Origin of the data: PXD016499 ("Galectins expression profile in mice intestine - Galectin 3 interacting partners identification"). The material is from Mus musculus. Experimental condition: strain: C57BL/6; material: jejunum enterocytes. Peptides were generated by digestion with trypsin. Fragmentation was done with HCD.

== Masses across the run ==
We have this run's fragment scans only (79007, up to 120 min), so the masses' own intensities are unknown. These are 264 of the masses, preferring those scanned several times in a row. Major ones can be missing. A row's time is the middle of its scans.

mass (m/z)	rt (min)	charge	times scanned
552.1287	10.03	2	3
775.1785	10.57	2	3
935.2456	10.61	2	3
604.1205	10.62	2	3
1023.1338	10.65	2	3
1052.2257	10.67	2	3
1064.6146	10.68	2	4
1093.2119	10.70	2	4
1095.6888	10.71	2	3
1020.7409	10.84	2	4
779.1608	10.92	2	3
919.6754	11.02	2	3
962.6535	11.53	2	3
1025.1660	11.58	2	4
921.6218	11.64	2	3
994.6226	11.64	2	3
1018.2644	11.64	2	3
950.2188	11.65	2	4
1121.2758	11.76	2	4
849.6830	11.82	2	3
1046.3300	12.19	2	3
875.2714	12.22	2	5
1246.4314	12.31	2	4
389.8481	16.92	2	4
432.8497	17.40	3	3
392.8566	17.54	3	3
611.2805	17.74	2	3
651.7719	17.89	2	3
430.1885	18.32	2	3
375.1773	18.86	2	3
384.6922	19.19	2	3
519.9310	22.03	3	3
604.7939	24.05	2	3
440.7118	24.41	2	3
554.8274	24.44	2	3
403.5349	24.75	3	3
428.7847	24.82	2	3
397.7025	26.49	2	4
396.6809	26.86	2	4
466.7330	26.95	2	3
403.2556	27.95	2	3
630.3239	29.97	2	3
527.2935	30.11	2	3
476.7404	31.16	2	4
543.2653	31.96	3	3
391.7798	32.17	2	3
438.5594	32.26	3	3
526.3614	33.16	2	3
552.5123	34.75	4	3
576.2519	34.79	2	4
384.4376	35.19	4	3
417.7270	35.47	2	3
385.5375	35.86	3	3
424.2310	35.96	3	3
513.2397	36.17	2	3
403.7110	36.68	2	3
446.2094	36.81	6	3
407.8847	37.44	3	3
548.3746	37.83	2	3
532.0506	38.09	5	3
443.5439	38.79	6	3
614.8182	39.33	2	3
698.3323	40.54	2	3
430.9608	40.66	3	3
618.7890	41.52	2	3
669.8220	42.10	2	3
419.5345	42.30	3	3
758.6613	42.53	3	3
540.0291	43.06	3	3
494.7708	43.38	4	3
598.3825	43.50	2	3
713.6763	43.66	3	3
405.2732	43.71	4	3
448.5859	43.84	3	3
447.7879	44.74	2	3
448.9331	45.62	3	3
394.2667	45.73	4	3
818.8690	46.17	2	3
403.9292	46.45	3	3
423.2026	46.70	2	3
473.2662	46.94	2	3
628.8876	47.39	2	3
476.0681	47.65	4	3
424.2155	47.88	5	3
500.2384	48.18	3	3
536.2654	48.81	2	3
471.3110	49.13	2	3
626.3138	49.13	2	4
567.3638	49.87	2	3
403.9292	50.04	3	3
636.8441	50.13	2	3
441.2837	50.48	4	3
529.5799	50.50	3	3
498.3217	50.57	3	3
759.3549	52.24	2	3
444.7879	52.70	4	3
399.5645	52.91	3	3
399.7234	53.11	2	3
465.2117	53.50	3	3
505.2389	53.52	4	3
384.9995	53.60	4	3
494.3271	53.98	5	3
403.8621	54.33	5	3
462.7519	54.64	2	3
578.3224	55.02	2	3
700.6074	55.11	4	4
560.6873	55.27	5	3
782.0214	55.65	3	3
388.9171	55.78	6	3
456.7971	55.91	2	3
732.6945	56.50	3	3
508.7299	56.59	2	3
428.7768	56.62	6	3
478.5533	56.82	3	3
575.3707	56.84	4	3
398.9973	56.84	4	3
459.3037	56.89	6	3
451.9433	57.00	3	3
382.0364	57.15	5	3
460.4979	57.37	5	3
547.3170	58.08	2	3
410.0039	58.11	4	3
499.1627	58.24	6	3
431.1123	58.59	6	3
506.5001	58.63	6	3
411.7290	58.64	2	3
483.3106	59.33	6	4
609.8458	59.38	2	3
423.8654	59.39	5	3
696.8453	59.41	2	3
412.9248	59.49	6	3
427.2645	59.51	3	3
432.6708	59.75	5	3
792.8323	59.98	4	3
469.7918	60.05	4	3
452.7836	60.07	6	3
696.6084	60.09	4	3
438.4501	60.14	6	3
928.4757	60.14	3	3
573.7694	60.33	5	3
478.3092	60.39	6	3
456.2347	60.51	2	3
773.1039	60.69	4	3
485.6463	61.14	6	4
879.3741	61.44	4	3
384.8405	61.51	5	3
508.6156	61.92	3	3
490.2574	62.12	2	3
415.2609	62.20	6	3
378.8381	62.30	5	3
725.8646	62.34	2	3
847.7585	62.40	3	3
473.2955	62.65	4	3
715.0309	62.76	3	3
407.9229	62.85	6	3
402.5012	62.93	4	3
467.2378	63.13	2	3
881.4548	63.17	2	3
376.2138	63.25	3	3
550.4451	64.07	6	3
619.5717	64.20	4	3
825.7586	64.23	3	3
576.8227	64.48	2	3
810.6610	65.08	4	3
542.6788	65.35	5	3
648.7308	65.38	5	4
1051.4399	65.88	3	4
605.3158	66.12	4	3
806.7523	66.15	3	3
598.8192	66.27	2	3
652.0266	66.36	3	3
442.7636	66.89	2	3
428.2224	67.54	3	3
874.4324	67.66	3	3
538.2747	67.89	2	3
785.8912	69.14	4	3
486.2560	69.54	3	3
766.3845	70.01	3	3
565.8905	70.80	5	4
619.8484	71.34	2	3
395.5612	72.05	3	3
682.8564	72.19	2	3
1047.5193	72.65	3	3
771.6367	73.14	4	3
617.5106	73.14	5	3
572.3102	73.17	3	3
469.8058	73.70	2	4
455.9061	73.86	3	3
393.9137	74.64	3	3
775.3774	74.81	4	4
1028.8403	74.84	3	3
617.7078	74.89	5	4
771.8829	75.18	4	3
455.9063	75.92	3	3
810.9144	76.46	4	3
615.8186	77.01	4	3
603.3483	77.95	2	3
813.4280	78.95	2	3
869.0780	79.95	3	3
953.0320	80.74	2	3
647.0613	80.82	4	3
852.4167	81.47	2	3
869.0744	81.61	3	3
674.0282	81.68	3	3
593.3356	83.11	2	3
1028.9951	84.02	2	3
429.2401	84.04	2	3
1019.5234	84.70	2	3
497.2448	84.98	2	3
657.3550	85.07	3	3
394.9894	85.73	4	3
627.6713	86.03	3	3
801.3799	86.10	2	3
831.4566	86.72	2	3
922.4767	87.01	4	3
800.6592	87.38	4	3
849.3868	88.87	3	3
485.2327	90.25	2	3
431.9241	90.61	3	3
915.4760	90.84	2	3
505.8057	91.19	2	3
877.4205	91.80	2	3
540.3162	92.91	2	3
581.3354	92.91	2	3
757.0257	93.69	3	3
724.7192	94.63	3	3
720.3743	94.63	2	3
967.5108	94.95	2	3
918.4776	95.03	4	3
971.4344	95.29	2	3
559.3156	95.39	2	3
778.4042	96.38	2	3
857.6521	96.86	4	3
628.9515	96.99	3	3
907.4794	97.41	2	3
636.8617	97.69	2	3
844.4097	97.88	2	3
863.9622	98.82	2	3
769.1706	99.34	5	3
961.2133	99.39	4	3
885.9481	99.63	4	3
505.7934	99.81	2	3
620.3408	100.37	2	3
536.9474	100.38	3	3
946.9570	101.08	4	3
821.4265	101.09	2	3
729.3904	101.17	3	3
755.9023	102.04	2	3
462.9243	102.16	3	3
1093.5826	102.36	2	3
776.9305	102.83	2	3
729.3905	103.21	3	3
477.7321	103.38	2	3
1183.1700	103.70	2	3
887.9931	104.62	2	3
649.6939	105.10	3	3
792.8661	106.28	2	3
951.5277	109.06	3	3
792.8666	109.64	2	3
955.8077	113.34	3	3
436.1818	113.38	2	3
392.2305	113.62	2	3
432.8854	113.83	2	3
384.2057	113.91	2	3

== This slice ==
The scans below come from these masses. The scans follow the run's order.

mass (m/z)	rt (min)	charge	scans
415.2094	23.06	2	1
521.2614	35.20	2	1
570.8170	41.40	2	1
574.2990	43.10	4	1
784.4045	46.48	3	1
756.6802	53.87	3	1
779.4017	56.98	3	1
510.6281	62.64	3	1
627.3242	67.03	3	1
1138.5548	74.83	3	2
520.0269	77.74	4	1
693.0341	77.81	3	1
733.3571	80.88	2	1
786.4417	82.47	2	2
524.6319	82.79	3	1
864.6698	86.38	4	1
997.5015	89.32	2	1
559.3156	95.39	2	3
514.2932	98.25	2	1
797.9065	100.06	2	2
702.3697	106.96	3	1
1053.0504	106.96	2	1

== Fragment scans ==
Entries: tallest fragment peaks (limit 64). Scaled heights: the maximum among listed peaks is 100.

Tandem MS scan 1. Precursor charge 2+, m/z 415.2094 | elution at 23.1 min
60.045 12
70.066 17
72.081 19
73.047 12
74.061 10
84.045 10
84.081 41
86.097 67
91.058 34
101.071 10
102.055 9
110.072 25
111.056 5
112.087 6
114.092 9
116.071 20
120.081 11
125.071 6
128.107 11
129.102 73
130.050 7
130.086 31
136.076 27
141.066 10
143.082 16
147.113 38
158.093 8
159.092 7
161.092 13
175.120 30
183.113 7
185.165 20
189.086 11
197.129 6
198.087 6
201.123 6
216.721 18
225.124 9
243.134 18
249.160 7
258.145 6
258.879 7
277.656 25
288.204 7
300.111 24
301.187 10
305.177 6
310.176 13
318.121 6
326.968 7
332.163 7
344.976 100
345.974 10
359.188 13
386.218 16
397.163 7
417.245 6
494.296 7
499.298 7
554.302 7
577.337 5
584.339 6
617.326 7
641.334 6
Ranking:
1. STM(+15.99)AIYK | 65%
2. something else | 35%
Fragment ions: 129.10 is y1-H2O, 86.10 is immonium L/I, 84.08 is immonium K-NH3, 147.11 is y1, 130.09 is y1-NH3, 136.08 is immonium Y, 310.18 is y2, 161.09 is a2, 60.05 is a1, 189.09 is b2, 74.06 is immonium T, 332.16 is M(+15.99)AI internal, 494.30 is y4, 641.33 is y5, 577.34 is y5-CH4SO

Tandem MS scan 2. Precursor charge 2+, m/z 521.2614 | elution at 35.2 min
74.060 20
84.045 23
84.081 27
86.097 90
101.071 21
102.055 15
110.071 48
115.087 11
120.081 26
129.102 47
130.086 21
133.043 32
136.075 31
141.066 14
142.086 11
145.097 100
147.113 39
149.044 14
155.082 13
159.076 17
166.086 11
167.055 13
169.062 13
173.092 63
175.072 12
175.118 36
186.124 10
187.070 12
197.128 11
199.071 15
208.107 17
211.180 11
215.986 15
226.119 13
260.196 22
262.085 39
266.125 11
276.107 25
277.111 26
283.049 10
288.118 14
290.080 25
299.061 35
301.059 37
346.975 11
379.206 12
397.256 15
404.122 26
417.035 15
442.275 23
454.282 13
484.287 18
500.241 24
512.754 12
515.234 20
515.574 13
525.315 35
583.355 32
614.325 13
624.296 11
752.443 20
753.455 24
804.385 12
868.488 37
Ranking: unidentified
Seems to contain ions of: TADGIVSHLK (2+, m/z 520.79): 147.11 is y1, 173.09 is b2, 260.20 is y2, 288.12 is b3, 397.26 is y3, 484.29 is y4, 583.36 is y5, 868.49 is y8

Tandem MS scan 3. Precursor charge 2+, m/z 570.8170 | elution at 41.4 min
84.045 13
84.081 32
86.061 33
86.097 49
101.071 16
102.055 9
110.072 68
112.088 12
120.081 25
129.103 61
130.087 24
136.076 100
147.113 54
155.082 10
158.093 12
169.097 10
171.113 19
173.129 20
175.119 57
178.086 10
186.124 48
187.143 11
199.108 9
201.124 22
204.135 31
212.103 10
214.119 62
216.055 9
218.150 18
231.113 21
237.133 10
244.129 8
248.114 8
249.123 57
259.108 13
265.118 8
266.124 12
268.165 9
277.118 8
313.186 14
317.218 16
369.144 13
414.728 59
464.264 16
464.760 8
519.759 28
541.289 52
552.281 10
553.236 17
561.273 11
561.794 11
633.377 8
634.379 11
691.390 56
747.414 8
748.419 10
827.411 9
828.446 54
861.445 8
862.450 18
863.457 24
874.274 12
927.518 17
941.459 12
Ranking:
1. NVVHGLAQFR | 99%
Fragment ions: 110.07 is immonium H, 214.12 is b2, 414.73 is y7^2, 175.12 is y1, 691.39 is b7, 828.45 is y7, 86.10 is immonium L/I, 186.12 is a2, 120.08 is immonium F, 927.52 is y8, 464.26 is y8^2, 101.07 is immonium Q, 313.19 is b3, 84.05 is immonium Q-NH3, 158.09 is y1-NH3, 112.09 is immonium R-NH3

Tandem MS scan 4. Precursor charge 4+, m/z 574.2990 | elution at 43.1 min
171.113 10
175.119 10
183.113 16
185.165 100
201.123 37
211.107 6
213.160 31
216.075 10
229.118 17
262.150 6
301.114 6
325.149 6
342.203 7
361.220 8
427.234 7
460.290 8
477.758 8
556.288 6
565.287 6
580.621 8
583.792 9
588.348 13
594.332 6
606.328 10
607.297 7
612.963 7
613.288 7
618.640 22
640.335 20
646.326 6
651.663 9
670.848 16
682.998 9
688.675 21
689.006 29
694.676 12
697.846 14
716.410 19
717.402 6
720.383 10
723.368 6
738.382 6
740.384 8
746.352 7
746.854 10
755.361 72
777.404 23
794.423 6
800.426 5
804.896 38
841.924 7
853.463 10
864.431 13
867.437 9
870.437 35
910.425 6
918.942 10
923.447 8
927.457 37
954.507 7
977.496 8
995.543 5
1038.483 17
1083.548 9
Ranking:
1. LVEVNGENVEKETHQQVVSR | 99%
Fragment ions: 185.17 is a2, 201.12 is VE-CO internal, 927.46 is y16^2, 870.44 is y15^2, 213.16 is b2, 777.40 is y13^2, 618.64 is y16^3, 716.41 is y6, 229.12 is VE internal, 670.85 is b12^2, 588.35 is y5, 694.68 is y18^3, 918.94 is y16-NH3^2, 175.12 is y1, 720.38 is y12^2, 853.46 is y7, 651.66 is y17^3, 361.22 is y3, 460.29 is y4, 580.62 is y15^3, 477.76 is y8^2, 427.23 is y7^2, 841.92 is y14^2, 342.20 is b3, 211.11 is VE-H2O internal, 262.15 is y2, 594.33 is b6-H2O, 301.11 is NGE internal, 723.37 is b7-H2O

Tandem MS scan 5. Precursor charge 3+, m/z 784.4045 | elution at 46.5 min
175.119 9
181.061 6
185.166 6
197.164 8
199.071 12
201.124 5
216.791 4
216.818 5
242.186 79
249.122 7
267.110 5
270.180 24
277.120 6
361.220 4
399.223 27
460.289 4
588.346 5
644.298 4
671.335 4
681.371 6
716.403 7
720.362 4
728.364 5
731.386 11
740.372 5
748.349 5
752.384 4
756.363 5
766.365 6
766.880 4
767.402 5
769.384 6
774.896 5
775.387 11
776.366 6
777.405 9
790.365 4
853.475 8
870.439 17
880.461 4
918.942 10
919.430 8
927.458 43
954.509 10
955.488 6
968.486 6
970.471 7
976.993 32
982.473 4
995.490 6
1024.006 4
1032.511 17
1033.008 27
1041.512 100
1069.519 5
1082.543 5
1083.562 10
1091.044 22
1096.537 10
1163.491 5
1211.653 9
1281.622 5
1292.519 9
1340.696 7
Relative to scan 4, the neutral mass is about 57.02 Da heavier. The peaks in common include scan 4's y3, y4, y5, y6, y7, y13^2, y15^2 and y16^2. Shifted by that mass: that scan's b2 to 270.18, b3 to 399.22.
Ranking:
1. (+57.02)-LVEVNGENVEKETHQQVVSR | 80%
2. something else | 20%
Fragment ions: 1041.51 is y18^2, 242.19 is a2, 927.46 is y16^2, 976.99 is y17^2, 399.22 is b3, 1033.01 is y18-NH3^2, 270.18 is b2, 1091.04 is y19^2, 1032.51 is y18-H2O^2, 870.44 is y15^2, 1083.56 is y9, 954.51 is y8, 918.94 is y16-NH3^2, 1211.65 is y10, 175.12 is y1, 777.41 is y13^2, 853.48 is y7, 716.40 is y6, 1340.70 is y11, 968.49 is y17-NH3^2, 1082.54 is y19-NH3^2, 588.35 is y5, 460.29 is y4, 361.22 is y3

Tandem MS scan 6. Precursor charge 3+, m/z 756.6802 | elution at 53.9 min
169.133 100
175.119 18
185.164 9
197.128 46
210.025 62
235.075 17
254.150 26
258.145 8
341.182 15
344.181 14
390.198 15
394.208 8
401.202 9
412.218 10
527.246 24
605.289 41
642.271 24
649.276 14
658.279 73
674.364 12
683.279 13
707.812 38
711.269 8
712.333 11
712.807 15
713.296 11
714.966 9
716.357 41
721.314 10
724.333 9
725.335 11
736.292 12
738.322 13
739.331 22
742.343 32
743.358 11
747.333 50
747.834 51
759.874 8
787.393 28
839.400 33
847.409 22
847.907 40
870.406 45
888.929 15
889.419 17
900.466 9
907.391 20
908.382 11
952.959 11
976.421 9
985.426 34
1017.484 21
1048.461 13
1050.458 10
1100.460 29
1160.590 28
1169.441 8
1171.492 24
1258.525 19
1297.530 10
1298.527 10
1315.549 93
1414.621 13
Ranking:
1. SM(+15.99)EQVC(+57.02)GGDKPYIAPSDLER | 90%
Fragment ions: 716.36 is y6, 839.40 is y15^2, 787.39 is y7, 1160.59 is y10, 527.25 is b5-CH4SO, 1017.48 is y18^2, 175.12 is y1, 235.08 is b2, 888.93 is y16^2, 952.96 is y17^2, 900.47 is y8

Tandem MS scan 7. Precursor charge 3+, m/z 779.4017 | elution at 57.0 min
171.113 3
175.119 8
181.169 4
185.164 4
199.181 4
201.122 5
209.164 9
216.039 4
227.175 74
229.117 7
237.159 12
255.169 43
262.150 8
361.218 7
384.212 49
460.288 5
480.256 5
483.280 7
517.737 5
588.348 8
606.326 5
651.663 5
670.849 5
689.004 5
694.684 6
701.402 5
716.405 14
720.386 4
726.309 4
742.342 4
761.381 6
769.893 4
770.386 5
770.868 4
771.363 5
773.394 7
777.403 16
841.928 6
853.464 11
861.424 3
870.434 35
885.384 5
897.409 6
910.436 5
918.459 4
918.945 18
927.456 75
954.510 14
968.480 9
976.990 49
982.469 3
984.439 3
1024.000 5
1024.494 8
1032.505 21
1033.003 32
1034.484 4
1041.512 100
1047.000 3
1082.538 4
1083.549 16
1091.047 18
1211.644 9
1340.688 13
Against scan 4, the neutral mass is about 42.02 Da heavier. The peaks in common include scan 4's y6, y7, y12^2, y13^2, y14^2, y15^2, y16^2 and y17^3. Moved by the same mass: that scan's b2 to 255.17, b3 to 384.21.
Ranking:
1. (+42.01)-LVEVNGENVEKETHQQVVSR | 85%
2. something else | 15%
Fragment ions: 1041.51 is y18^2, 927.46 is y16^2, 227.18 is a2, 384.21 is b3, 976.99 is y17^2, 255.17 is b2, 870.43 is y15^2, 1033.00 is y18-NH3^2, 1032.51 is y18-H2O^2, 1091.05 is y19^2, 918.95 is y16-NH3^2, 777.40 is y13^2, 1083.55 is y9, 716.41 is y6, 954.51 is y8, 1340.69 is y11, 237.16 is b2-H2O, 853.46 is y7, 1211.64 is y10, 968.48 is y17-NH3^2, 175.12 is y1, 588.35 is y5, 262.15 is y2, 773.39 is precursor-H2O^3, 229.12 is VE internal, 361.22 is y3, 483.28 is b4, 841.93 is y14^2, 201.12 is VE-CO internal, 651.66 is y17^3, 670.85 is y11^2, 460.29 is y4, 606.33 is y10^2, 1082.54 is y19-NH3^2, 720.39 is y12^2, 918.46 is y16-H2O^2, 861.42 is y15-H2O^2

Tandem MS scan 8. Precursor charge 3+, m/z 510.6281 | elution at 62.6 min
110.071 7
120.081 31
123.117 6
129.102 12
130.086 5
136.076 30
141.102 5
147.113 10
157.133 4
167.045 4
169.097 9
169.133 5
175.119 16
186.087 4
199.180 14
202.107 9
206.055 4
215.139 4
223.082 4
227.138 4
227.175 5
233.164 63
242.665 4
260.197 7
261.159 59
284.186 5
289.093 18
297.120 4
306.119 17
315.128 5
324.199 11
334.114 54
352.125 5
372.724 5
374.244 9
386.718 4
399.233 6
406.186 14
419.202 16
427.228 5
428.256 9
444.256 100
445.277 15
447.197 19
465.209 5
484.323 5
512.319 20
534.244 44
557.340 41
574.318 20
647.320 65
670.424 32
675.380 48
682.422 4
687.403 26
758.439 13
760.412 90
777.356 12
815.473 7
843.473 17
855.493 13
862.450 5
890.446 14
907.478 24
Ranking:
1. LRELYPALEGQLK | 99%
Fragment ions: 675.38 is b5, 136.08 is immonium Y, 687.40 is y6, 574.32 is y5, 512.32 is b4, 843.47 is b7, 445.28 is y4, 855.49 is y8, 758.44 is y7, 129.10 is y1-H2O, 147.11 is y1, 428.26 is y8^2, 260.20 is y2, 815.47 is a7, 399.23 is b3, 315.13 is EGQ internal, 130.09 is y1-NH3, 484.32 is a4, 386.72 is b6^2, 297.12 is EGQ-H2O internal

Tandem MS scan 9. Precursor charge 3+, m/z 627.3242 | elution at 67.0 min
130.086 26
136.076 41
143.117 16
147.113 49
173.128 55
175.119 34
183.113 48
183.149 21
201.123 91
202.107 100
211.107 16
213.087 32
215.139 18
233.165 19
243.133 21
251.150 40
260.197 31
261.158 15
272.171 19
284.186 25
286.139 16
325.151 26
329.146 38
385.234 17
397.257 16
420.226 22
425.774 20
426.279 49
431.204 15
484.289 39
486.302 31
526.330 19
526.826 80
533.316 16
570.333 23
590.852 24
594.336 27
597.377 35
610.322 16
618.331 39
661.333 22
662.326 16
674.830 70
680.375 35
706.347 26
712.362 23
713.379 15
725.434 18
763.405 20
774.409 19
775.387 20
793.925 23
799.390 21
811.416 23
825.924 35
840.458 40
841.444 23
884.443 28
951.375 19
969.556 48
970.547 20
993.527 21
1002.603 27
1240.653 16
Ranking:
1. EVNLRPQM(+15.99)SQFLC(+57.02)LK isolated at M+1 | 98%
Fragment ions: 202.11 is y3-NH3^2, 201.12 is a2, 147.11 is y1, 680.38 is y5, 825.92 is y13^2, 260.20 is y2, 594.34 is b5-H2O, 325.15 is b3-H2O, 130.09 is y1-NH3, 712.36 is y11^2, 793.93 is y13-CH4SO^2, 420.23 is y3, 211.11 is b2-H2O, 533.32 is y4

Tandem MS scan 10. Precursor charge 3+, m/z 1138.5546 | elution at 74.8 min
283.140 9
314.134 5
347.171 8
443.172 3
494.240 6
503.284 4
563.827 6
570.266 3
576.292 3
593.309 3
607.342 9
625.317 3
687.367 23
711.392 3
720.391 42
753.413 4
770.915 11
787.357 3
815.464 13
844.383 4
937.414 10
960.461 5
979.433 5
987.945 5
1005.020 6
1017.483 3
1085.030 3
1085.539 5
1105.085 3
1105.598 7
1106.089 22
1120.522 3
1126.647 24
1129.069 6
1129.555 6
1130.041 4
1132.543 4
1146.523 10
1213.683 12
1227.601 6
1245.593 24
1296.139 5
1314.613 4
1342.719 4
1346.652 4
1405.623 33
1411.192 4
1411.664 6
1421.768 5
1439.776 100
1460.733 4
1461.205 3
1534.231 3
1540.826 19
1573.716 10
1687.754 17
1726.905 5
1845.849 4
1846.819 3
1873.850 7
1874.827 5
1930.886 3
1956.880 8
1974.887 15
Ranking:
1. AFQFVETHGEVC(+57.02)PANWTPESPTIKPSPTASK | 99%
Fragment ions: 1439.78 is y14, 720.39 is y14^2, 1405.62 is b12, 1126.65 is y11, 1245.59 is b11, 687.37 is y7, 1540.83 is y15, 1687.75 is b15, 1974.89 is b17, 815.46 is y8, 1213.68 is y12, 770.92 is y15^2, 1573.72 is b14, 1146.52 is b10, 937.41 is b16^2, 607.34 is y12^2, 283.14 is PAN internal, 1956.88 is b17-H2O, 347.17 is b3, 1873.85 is b16, 494.24 is b4, 563.83 is y11^2, 1005.02 is y19^2, 1227.60 is y23^2, 960.46 is b8, 979.43 is b17-NH3^2, 314.13 is PES internal, 1085.54 is y20^2+i, 1726.91 is y16, 1296.14 is y24^2, 1421.77 is y14-H2O, 987.95 is b17^2, 1346.65 is y25^2, 503.28 is y5, 1342.72 is y13, 1411.19 is y26^2, 1845.85 is a16, 1132.54 is precursor-H2O^3, 844.38 is b15^2, 593.31 is b5, 711.39 is y14-H2O^2, 1085.03 is y20^2, 570.27 is PANWT internal, 1534.23 is y28^2, 787.36 is b14^2, 443.17 is C(+57.02)PAN internal, 625.32 is PESPTI internal, 1017.48 is b9

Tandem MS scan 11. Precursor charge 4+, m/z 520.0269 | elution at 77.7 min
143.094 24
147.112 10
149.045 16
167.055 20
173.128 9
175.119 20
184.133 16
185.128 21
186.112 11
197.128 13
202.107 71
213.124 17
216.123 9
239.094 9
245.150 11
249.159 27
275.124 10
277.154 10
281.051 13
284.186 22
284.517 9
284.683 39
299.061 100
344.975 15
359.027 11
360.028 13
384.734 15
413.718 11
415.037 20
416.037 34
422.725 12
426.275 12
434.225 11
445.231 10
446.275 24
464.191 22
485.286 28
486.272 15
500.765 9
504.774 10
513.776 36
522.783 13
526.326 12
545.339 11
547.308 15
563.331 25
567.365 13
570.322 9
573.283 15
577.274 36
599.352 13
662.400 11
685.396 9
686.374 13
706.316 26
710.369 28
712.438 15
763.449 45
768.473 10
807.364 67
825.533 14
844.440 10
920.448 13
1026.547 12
Ranking:
1. HHGIQLGTVTLITELC(+57.02)ER | 99%
Fragment ions: 807.36 is y6, 577.27 is y4, 513.78 is b10-H2O^2, 706.32 is y5, 464.19 is y3, 175.12 is y1, 573.28 is b5, 522.78 is b10^2, 920.45 is y7, 686.37 is b6, 1026.55 is b10-H2O, 422.73 is b8^2, 413.72 is b8-H2O^2, 445.23 is b4, 844.44 is b8, 275.12 is b2, 570.32 is b11-H2O^2

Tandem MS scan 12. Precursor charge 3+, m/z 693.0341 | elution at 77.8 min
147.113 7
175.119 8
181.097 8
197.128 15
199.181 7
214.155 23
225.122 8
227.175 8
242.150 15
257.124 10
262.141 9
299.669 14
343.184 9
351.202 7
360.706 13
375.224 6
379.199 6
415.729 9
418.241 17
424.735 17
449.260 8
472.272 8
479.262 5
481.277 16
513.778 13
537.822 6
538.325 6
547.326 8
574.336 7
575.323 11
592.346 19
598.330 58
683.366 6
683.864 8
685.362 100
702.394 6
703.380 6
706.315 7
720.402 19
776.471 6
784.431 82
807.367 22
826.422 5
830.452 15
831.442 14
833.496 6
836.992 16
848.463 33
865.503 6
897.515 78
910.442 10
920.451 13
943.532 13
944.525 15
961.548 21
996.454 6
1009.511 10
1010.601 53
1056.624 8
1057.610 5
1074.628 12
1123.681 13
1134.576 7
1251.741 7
Same neutral mass as scan 11, in a different charge state and at about the same time. Shared peaks include scan 11's y1, y5, y6 and y7.
Ranking:
1. HHGIQLGTVTLITELC(+57.02)ER | 90%
Fragment ions: 807.37 is y6, 920.45 is y7, 513.78 is b10-H2O^2, 175.12 is y1, 1134.58 is y9, 706.32 is y5

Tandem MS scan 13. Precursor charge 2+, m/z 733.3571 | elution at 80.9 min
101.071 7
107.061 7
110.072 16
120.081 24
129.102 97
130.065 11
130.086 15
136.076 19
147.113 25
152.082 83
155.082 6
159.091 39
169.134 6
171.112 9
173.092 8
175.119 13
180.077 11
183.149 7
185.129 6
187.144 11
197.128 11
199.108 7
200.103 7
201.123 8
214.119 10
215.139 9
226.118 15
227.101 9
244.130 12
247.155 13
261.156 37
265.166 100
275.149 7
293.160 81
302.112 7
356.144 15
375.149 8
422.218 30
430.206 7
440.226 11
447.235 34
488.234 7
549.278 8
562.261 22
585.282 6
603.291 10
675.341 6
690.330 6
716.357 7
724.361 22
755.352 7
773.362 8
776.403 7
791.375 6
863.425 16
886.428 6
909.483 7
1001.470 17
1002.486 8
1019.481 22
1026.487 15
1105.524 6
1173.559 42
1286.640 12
Ranking:
1. (+42.01)-HIFYSTIDWNK | 85%
2. something else | 15%
Fragment ions: 265.17 is a2, 129.10 is y1-H2O, 152.08 is a1, 293.16 is b2, 1173.56 is y9, 159.09 is immonium W, 261.16 is y2, 447.24 is y3, 422.22 is b3-H2O, 147.11 is y1, 120.08 is immonium F, 724.36 is precursor-H2O^2, 562.26 is y4, 1019.48 is b8, 136.08 is immonium Y, 1001.47 is b8-H2O, 863.43 is y7, 110.07 is immonium H, 130.09 is y1-NH3, 1026.49 is y8, 244.13 is y2-NH3, 1286.64 is y10, 440.23 is b3, 180.08 is b1, 187.14 is TI-CO internal, 197.13 is TI-H2O internal, 603.29 is b4, 215.14 is TI internal, 773.36 is b6-H2O, 302.11 is DW internal, 275.15 is b2-H2O, 430.21 is y3-NH3, 791.38 is b6, 675.34 is y5, 690.33 is b5, 585.28 is b4-H2O

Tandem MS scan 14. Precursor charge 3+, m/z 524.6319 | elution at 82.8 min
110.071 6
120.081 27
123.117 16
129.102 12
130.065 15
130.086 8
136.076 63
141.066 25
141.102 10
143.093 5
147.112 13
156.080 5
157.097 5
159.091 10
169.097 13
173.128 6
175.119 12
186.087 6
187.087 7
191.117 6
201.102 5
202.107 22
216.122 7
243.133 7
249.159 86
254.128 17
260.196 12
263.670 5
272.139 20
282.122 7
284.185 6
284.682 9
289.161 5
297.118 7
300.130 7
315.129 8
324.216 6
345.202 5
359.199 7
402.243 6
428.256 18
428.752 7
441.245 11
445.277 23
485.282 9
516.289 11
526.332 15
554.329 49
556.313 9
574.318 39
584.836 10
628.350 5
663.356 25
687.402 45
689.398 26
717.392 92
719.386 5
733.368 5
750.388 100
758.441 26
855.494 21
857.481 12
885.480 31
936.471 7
Relative to scan 8, the neutral mass is about 42.01 Da heavier. Recurring here: that scan's y1, y2, y4, y5, y6, y7 and y8. Shifted by that mass: scan 8's b3 to 441.25, b4 to 554.33, b5 to 717.39, b7 to 885.48.
Ranking:
1. (+42.01)-LRELYPALEGQLK | 70%
2. something else | 30%
Fragment ions: 717.39 is b5, 136.08 is immonium Y, 554.33 is b4, 687.40 is y6, 574.32 is y5, 885.48 is b7, 758.44 is y7, 689.40 is a5, 445.28 is y4, 855.49 is y8, 526.33 is a4, 169.10 is PA internal, 147.11 is y1, 129.10 is y1-H2O, 857.48 is a7, 260.20 is y2, 441.25 is b3, 141.10 is PA-CO internal, 556.31 is y5-H2O, 315.13 is EGQ internal, 130.09 is y1-NH3, 297.12 is EGQ-H2O internal, 359.20 is b5^2, 243.13 is EL internal, 186.09 is GQ internal

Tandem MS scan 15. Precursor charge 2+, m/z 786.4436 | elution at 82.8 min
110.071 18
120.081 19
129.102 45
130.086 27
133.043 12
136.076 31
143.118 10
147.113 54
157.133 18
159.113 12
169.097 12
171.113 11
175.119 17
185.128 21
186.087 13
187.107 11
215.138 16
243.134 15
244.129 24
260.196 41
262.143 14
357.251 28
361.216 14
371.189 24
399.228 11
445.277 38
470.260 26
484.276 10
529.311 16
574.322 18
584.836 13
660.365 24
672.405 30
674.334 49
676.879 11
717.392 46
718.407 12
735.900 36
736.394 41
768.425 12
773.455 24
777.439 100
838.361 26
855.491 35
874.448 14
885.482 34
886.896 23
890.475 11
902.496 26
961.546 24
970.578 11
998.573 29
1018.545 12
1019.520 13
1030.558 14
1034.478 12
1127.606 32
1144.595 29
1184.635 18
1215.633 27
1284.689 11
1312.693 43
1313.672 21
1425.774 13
Ranking: none found

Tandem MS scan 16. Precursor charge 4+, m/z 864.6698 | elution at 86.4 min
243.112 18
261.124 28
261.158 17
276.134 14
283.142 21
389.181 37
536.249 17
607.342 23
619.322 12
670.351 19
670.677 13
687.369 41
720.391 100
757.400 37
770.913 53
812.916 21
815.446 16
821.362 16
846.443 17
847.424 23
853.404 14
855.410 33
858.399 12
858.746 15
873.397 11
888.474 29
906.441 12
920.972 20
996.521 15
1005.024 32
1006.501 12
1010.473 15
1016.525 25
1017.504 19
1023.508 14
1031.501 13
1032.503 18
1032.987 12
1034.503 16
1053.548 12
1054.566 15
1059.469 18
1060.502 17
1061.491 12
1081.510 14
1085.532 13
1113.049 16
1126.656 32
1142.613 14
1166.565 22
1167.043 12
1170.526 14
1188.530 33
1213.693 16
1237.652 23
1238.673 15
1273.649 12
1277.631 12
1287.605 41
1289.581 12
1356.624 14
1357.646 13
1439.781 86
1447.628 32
Ranking:
1. (+42.01)-AFQFVETHGEVC(+57.02)PANWTPESPTIKPSPTASK | 30%
2. something else | 70%
Fragment ions: 720.39 is y14^2, 1439.78 is y14, 770.91 is y15^2, 687.37 is y7, 1287.61 is b11, 389.18 is b3, 1188.53 is b10, 1126.66 is y11, 1447.63 is b12, 1005.02 is y19^2, 261.12 is b2, 607.34 is y12^2, 283.14 is PAN internal, 920.97 is y17^2, 670.35 is y19^3, 243.11 is b2-H2O, 536.25 is b4, 1213.69 is y12, 996.52 is y19-NH3^2, 276.13 is FQ internal, 1170.53 is b10-H2O

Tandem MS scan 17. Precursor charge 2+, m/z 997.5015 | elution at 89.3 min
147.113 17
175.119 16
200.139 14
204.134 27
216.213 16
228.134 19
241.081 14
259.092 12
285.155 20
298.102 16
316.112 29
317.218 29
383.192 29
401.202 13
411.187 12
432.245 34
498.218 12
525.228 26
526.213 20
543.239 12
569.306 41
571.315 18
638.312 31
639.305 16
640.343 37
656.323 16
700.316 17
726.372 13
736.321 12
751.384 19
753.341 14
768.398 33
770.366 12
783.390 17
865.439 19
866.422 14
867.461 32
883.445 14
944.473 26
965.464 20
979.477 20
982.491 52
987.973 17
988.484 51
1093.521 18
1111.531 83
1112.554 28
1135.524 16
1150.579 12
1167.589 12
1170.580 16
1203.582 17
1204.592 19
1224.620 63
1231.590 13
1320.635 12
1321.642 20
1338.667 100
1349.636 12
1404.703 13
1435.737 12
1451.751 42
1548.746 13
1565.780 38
Ranking:
1. EEGLNLNLEDVQAHDLGK | 90%
Fragment ions: 1338.67 is y12, 1111.53 is y10, 1224.62 is y11, 982.49 is y9, 988.48 is precursor-H2O^2, 1451.75 is y13, 569.31 is y5, 1565.78 is y14, 640.34 is y6, 432.25 is y4, 768.40 is y7, 867.46 is y8, 638.31 is b6-H2O, 317.22 is y3, 316.11 is b3, 204.13 is y2, 525.23 is b5-H2O, 285.16 is GLN internal, 965.46 is y9-NH3, 1321.64 is y12-NH3, 526.21 is b5-NH3, 228.13 is LN internal, 865.44 is b8-H2O, 1093.52 is y10-H2O, 147.11 is y1, 783.39 is y14^2, 656.32 is b6, 639.31 is b6-NH3, 298.10 is b3-H2O, 883.45 is b8, 866.42 is b8-NH3, 200.14 is LN-CO internal, 753.34 is b7-NH3, 241.08 is b2-H2O, 1548.75 is y14-NH3, 726.37 is y13^2, 411.19 is b4-H2O, 770.37 is b7, 1320.64 is y12-H2O, 543.24 is b5, 259.09 is b2

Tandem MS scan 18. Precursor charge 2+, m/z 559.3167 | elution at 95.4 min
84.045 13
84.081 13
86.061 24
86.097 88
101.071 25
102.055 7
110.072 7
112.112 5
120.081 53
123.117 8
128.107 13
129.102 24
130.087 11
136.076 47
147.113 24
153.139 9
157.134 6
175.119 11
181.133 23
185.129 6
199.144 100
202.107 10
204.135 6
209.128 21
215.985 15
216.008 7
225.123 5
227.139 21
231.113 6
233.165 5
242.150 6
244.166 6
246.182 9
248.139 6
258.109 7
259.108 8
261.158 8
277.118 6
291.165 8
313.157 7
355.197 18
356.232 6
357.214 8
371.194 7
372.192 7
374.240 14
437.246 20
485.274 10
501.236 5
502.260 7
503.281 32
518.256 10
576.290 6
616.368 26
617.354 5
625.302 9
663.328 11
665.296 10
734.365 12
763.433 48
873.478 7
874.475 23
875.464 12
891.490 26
Ranking:
1. (+42.01)-ALQFLEQVK | 85%
2. something else | 15%
Fragment ions: 199.14 is a2, 86.10 is immonium L/I, 120.08 is immonium F, 763.43 is y6, 503.28 is y4, 616.37 is y5, 891.49 is y7, 101.07 is immonium Q, 129.10 is y1-H2O, 147.11 is y1, 86.06 is a1, 227.14 is b2, 209.13 is b2-H2O, 437.25 is y7-H2O^2, 355.20 is b3, 374.24 is y3, 84.05 is immonium E-H2O, 84.08 is immonium K-NH3, 130.09 is y1-NH3, 518.26 is QFLE internal, 485.27 is y4-H2O, 246.18 is y2, 261.16 is FL internal, 357.21 is y3-NH3, 102.06 is immonium E, 873.48 is y7-H2O, 258.11 is EQ internal, 371.19 is LEQ internal, 502.26 is b4, 242.15 is LQ internal, 233.17 is FL-CO internal

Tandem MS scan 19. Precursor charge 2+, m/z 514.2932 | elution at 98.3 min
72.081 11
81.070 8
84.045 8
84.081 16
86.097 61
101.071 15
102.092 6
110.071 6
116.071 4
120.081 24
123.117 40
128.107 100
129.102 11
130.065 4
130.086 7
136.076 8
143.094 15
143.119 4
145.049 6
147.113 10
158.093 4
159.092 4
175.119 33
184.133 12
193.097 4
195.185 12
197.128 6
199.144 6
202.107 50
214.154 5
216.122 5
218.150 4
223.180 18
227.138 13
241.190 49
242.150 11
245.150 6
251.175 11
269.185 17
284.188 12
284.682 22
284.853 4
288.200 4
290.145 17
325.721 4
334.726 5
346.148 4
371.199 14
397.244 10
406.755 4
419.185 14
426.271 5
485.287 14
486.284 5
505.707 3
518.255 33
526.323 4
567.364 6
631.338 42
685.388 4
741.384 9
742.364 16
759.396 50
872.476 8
Ranking:
1. (+42.01)-LLQLVEDR | 85%
2. something else | 15%
Fragment ions: 128.11 is a1, 86.10 is immonium L/I, 759.40 is y6, 241.19 is a2, 631.34 is y5, 175.12 is y1, 518.26 is y4, 290.15 is y2, 269.19 is b2, 742.36 is y6-NH3, 101.07 is immonium Q, 419.19 is y3, 371.20 is y6-H2O^2, 72.08 is immonium V, 251.18 is b2-H2O, 242.15 is LQ internal, 397.24 is b3, 741.38 is y6-H2O, 872.48 is y7, 84.05 is immonium E-H2O, 214.15 is LQ-CO internal, 158.09 is y1-NH3

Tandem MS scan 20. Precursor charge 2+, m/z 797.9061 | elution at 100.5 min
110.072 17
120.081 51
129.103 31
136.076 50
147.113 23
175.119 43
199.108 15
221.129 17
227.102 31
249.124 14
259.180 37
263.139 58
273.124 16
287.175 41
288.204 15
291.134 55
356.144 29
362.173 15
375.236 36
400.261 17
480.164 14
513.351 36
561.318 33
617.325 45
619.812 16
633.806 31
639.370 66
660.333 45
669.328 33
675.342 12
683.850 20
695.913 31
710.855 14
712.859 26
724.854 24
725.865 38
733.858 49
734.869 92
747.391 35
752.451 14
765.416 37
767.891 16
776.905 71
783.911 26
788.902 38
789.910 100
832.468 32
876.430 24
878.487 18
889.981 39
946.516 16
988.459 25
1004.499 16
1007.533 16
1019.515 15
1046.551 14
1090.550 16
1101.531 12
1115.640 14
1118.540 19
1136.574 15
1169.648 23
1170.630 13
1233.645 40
Ranking:
1. (+42.01)-TFAPEEISAM(+15.99)VLTK | 75%
2. something else | 25%
Fragment ions: 263.14 is a2, 291.13 is b2, 120.08 is immonium F, 617.33 is y11^2, 1233.65 is y11, 788.90 is precursor-H2O^2, 765.42 is y7, 129.10 is y1-H2O, 356.14 is PEE internal, 988.46 is b9, 147.11 is y1, 878.49 is y8, 1007.53 is y9, 273.12 is b2-H2O, 1136.57 is y10, 362.17 is b3

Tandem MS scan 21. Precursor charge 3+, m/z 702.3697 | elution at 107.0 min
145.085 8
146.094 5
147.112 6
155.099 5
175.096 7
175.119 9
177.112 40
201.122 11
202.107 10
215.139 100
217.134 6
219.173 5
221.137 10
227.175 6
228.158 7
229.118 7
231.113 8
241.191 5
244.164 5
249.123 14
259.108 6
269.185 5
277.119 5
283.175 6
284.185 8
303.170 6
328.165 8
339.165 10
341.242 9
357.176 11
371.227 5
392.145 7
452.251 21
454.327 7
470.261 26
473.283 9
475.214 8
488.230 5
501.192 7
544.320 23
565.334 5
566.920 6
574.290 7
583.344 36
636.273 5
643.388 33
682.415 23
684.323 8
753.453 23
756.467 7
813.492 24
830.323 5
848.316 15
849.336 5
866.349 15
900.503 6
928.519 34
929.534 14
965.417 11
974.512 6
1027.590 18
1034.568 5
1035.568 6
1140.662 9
Ranking:
1. (+42.01)-SFDPFTEVIVDGIVANALR | 85%
2. something else | 15%
Fragment ions: 928.52 is y9, 643.39 is y6, 813.49 is y8, 544.32 is y5, 1027.59 is y10, 866.35 is b7, 249.12 is a2, 965.42 is b8, 175.12 is y1, 1140.66 is y11, 473.28 is y4, 756.47 is y7, 574.29 is PFTEV internal, 392.15 is b3, 259.11 is b2-H2O, 277.12 is b2, 636.27 is b5

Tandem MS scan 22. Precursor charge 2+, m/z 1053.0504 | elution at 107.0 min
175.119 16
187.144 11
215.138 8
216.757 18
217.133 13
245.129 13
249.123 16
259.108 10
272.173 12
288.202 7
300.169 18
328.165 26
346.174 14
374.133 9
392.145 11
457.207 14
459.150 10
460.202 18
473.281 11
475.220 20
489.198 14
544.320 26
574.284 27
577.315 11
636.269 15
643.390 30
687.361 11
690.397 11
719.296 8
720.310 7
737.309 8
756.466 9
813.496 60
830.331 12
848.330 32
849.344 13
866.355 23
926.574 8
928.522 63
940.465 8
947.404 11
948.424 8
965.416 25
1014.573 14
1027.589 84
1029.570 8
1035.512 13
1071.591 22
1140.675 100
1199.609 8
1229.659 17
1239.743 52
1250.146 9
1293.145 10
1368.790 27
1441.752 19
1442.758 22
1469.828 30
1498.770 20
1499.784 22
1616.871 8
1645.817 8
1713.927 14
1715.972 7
The same neutral mass as scan 21, at another charge and at about the same time. The peaks in common include scan 21's y4, y5, y6, y7, y8, y9, y10 and y11.
Ranking:
1. (+42.01)-SFDPFTEVIVDGIVANALR | 85%
2. something else | 15%
Fragment ions: 1140.68 is y11, 1027.59 is y10, 928.52 is y9, 813.50 is y8, 1239.74 is y12, 1469.83 is y14, 643.39 is y6, 574.28 is PFTEV internal, 1368.79 is y13, 328.17 is PFT-H2O internal, 544.32 is y5, 965.42 is b8, 866.36 is b7, 475.22 is PFTE internal, 175.12 is y1, 249.12 is a2, 636.27 is b5, 489.20 is b4, 346.17 is PFT internal, 1713.93 is y16, 245.13 is PF internal, 217.13 is PF-CO internal, 947.40 is b8-H2O, 473.28 is y4, 392.15 is b3, 259.11 is b2-H2O, 756.47 is y7, 374.13 is b3-H2O, 719.30 is b6-H2O, 737.31 is b6, 288.20 is y2

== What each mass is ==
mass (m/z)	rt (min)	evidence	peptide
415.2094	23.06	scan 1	STM(+15.99)AIYK (uncertain)
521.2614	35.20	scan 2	not assigned
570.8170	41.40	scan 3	NVVHGLAQFR
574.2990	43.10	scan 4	LVEVNGENVEKETHQQVVSR
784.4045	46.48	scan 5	(+57.02)-LVEVNGENVEKETHQQVVSR (uncertain)
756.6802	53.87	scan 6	SM(+15.99)EQVC(+57.02)GGDKPYIAPSDLER
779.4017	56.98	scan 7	(+42.01)-LVEVNGENVEKETHQQVVSR
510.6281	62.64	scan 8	LRELYPALEGQLK
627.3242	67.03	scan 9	EVNLRPQM(+15.99)SQFLC(+57.02)LK isolated at M+1
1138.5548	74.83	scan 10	AFQFVETHGEVC(+57.02)PANWTPESPTIKPSPTASK
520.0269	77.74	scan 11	HHGIQLGTVTLITELC(+57.02)ER
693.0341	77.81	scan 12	HHGIQLGTVTLITELC(+57.02)ER
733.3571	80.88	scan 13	(+42.01)-HIFYSTIDWNK
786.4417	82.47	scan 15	not assigned
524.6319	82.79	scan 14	(+42.01)-LRELYPALEGQLK (uncertain)
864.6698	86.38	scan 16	(+42.01)-AFQFVETHGEVC(+57.02)PANWTPESPTIKPSPTASK (only a guess)
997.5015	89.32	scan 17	EEGLNLNLEDVQAHDLGK
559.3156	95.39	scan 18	(+42.01)-ALQFLEQVK
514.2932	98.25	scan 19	(+42.01)-LLQLVEDR
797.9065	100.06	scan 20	(+42.01)-TFAPEEISAM(+15.99)VLTK (uncertain)
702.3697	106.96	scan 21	(+42.01)-SFDPFTEVIVDGIVANALR
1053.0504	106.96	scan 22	(+42.01)-SFDPFTEVIVDGIVANALR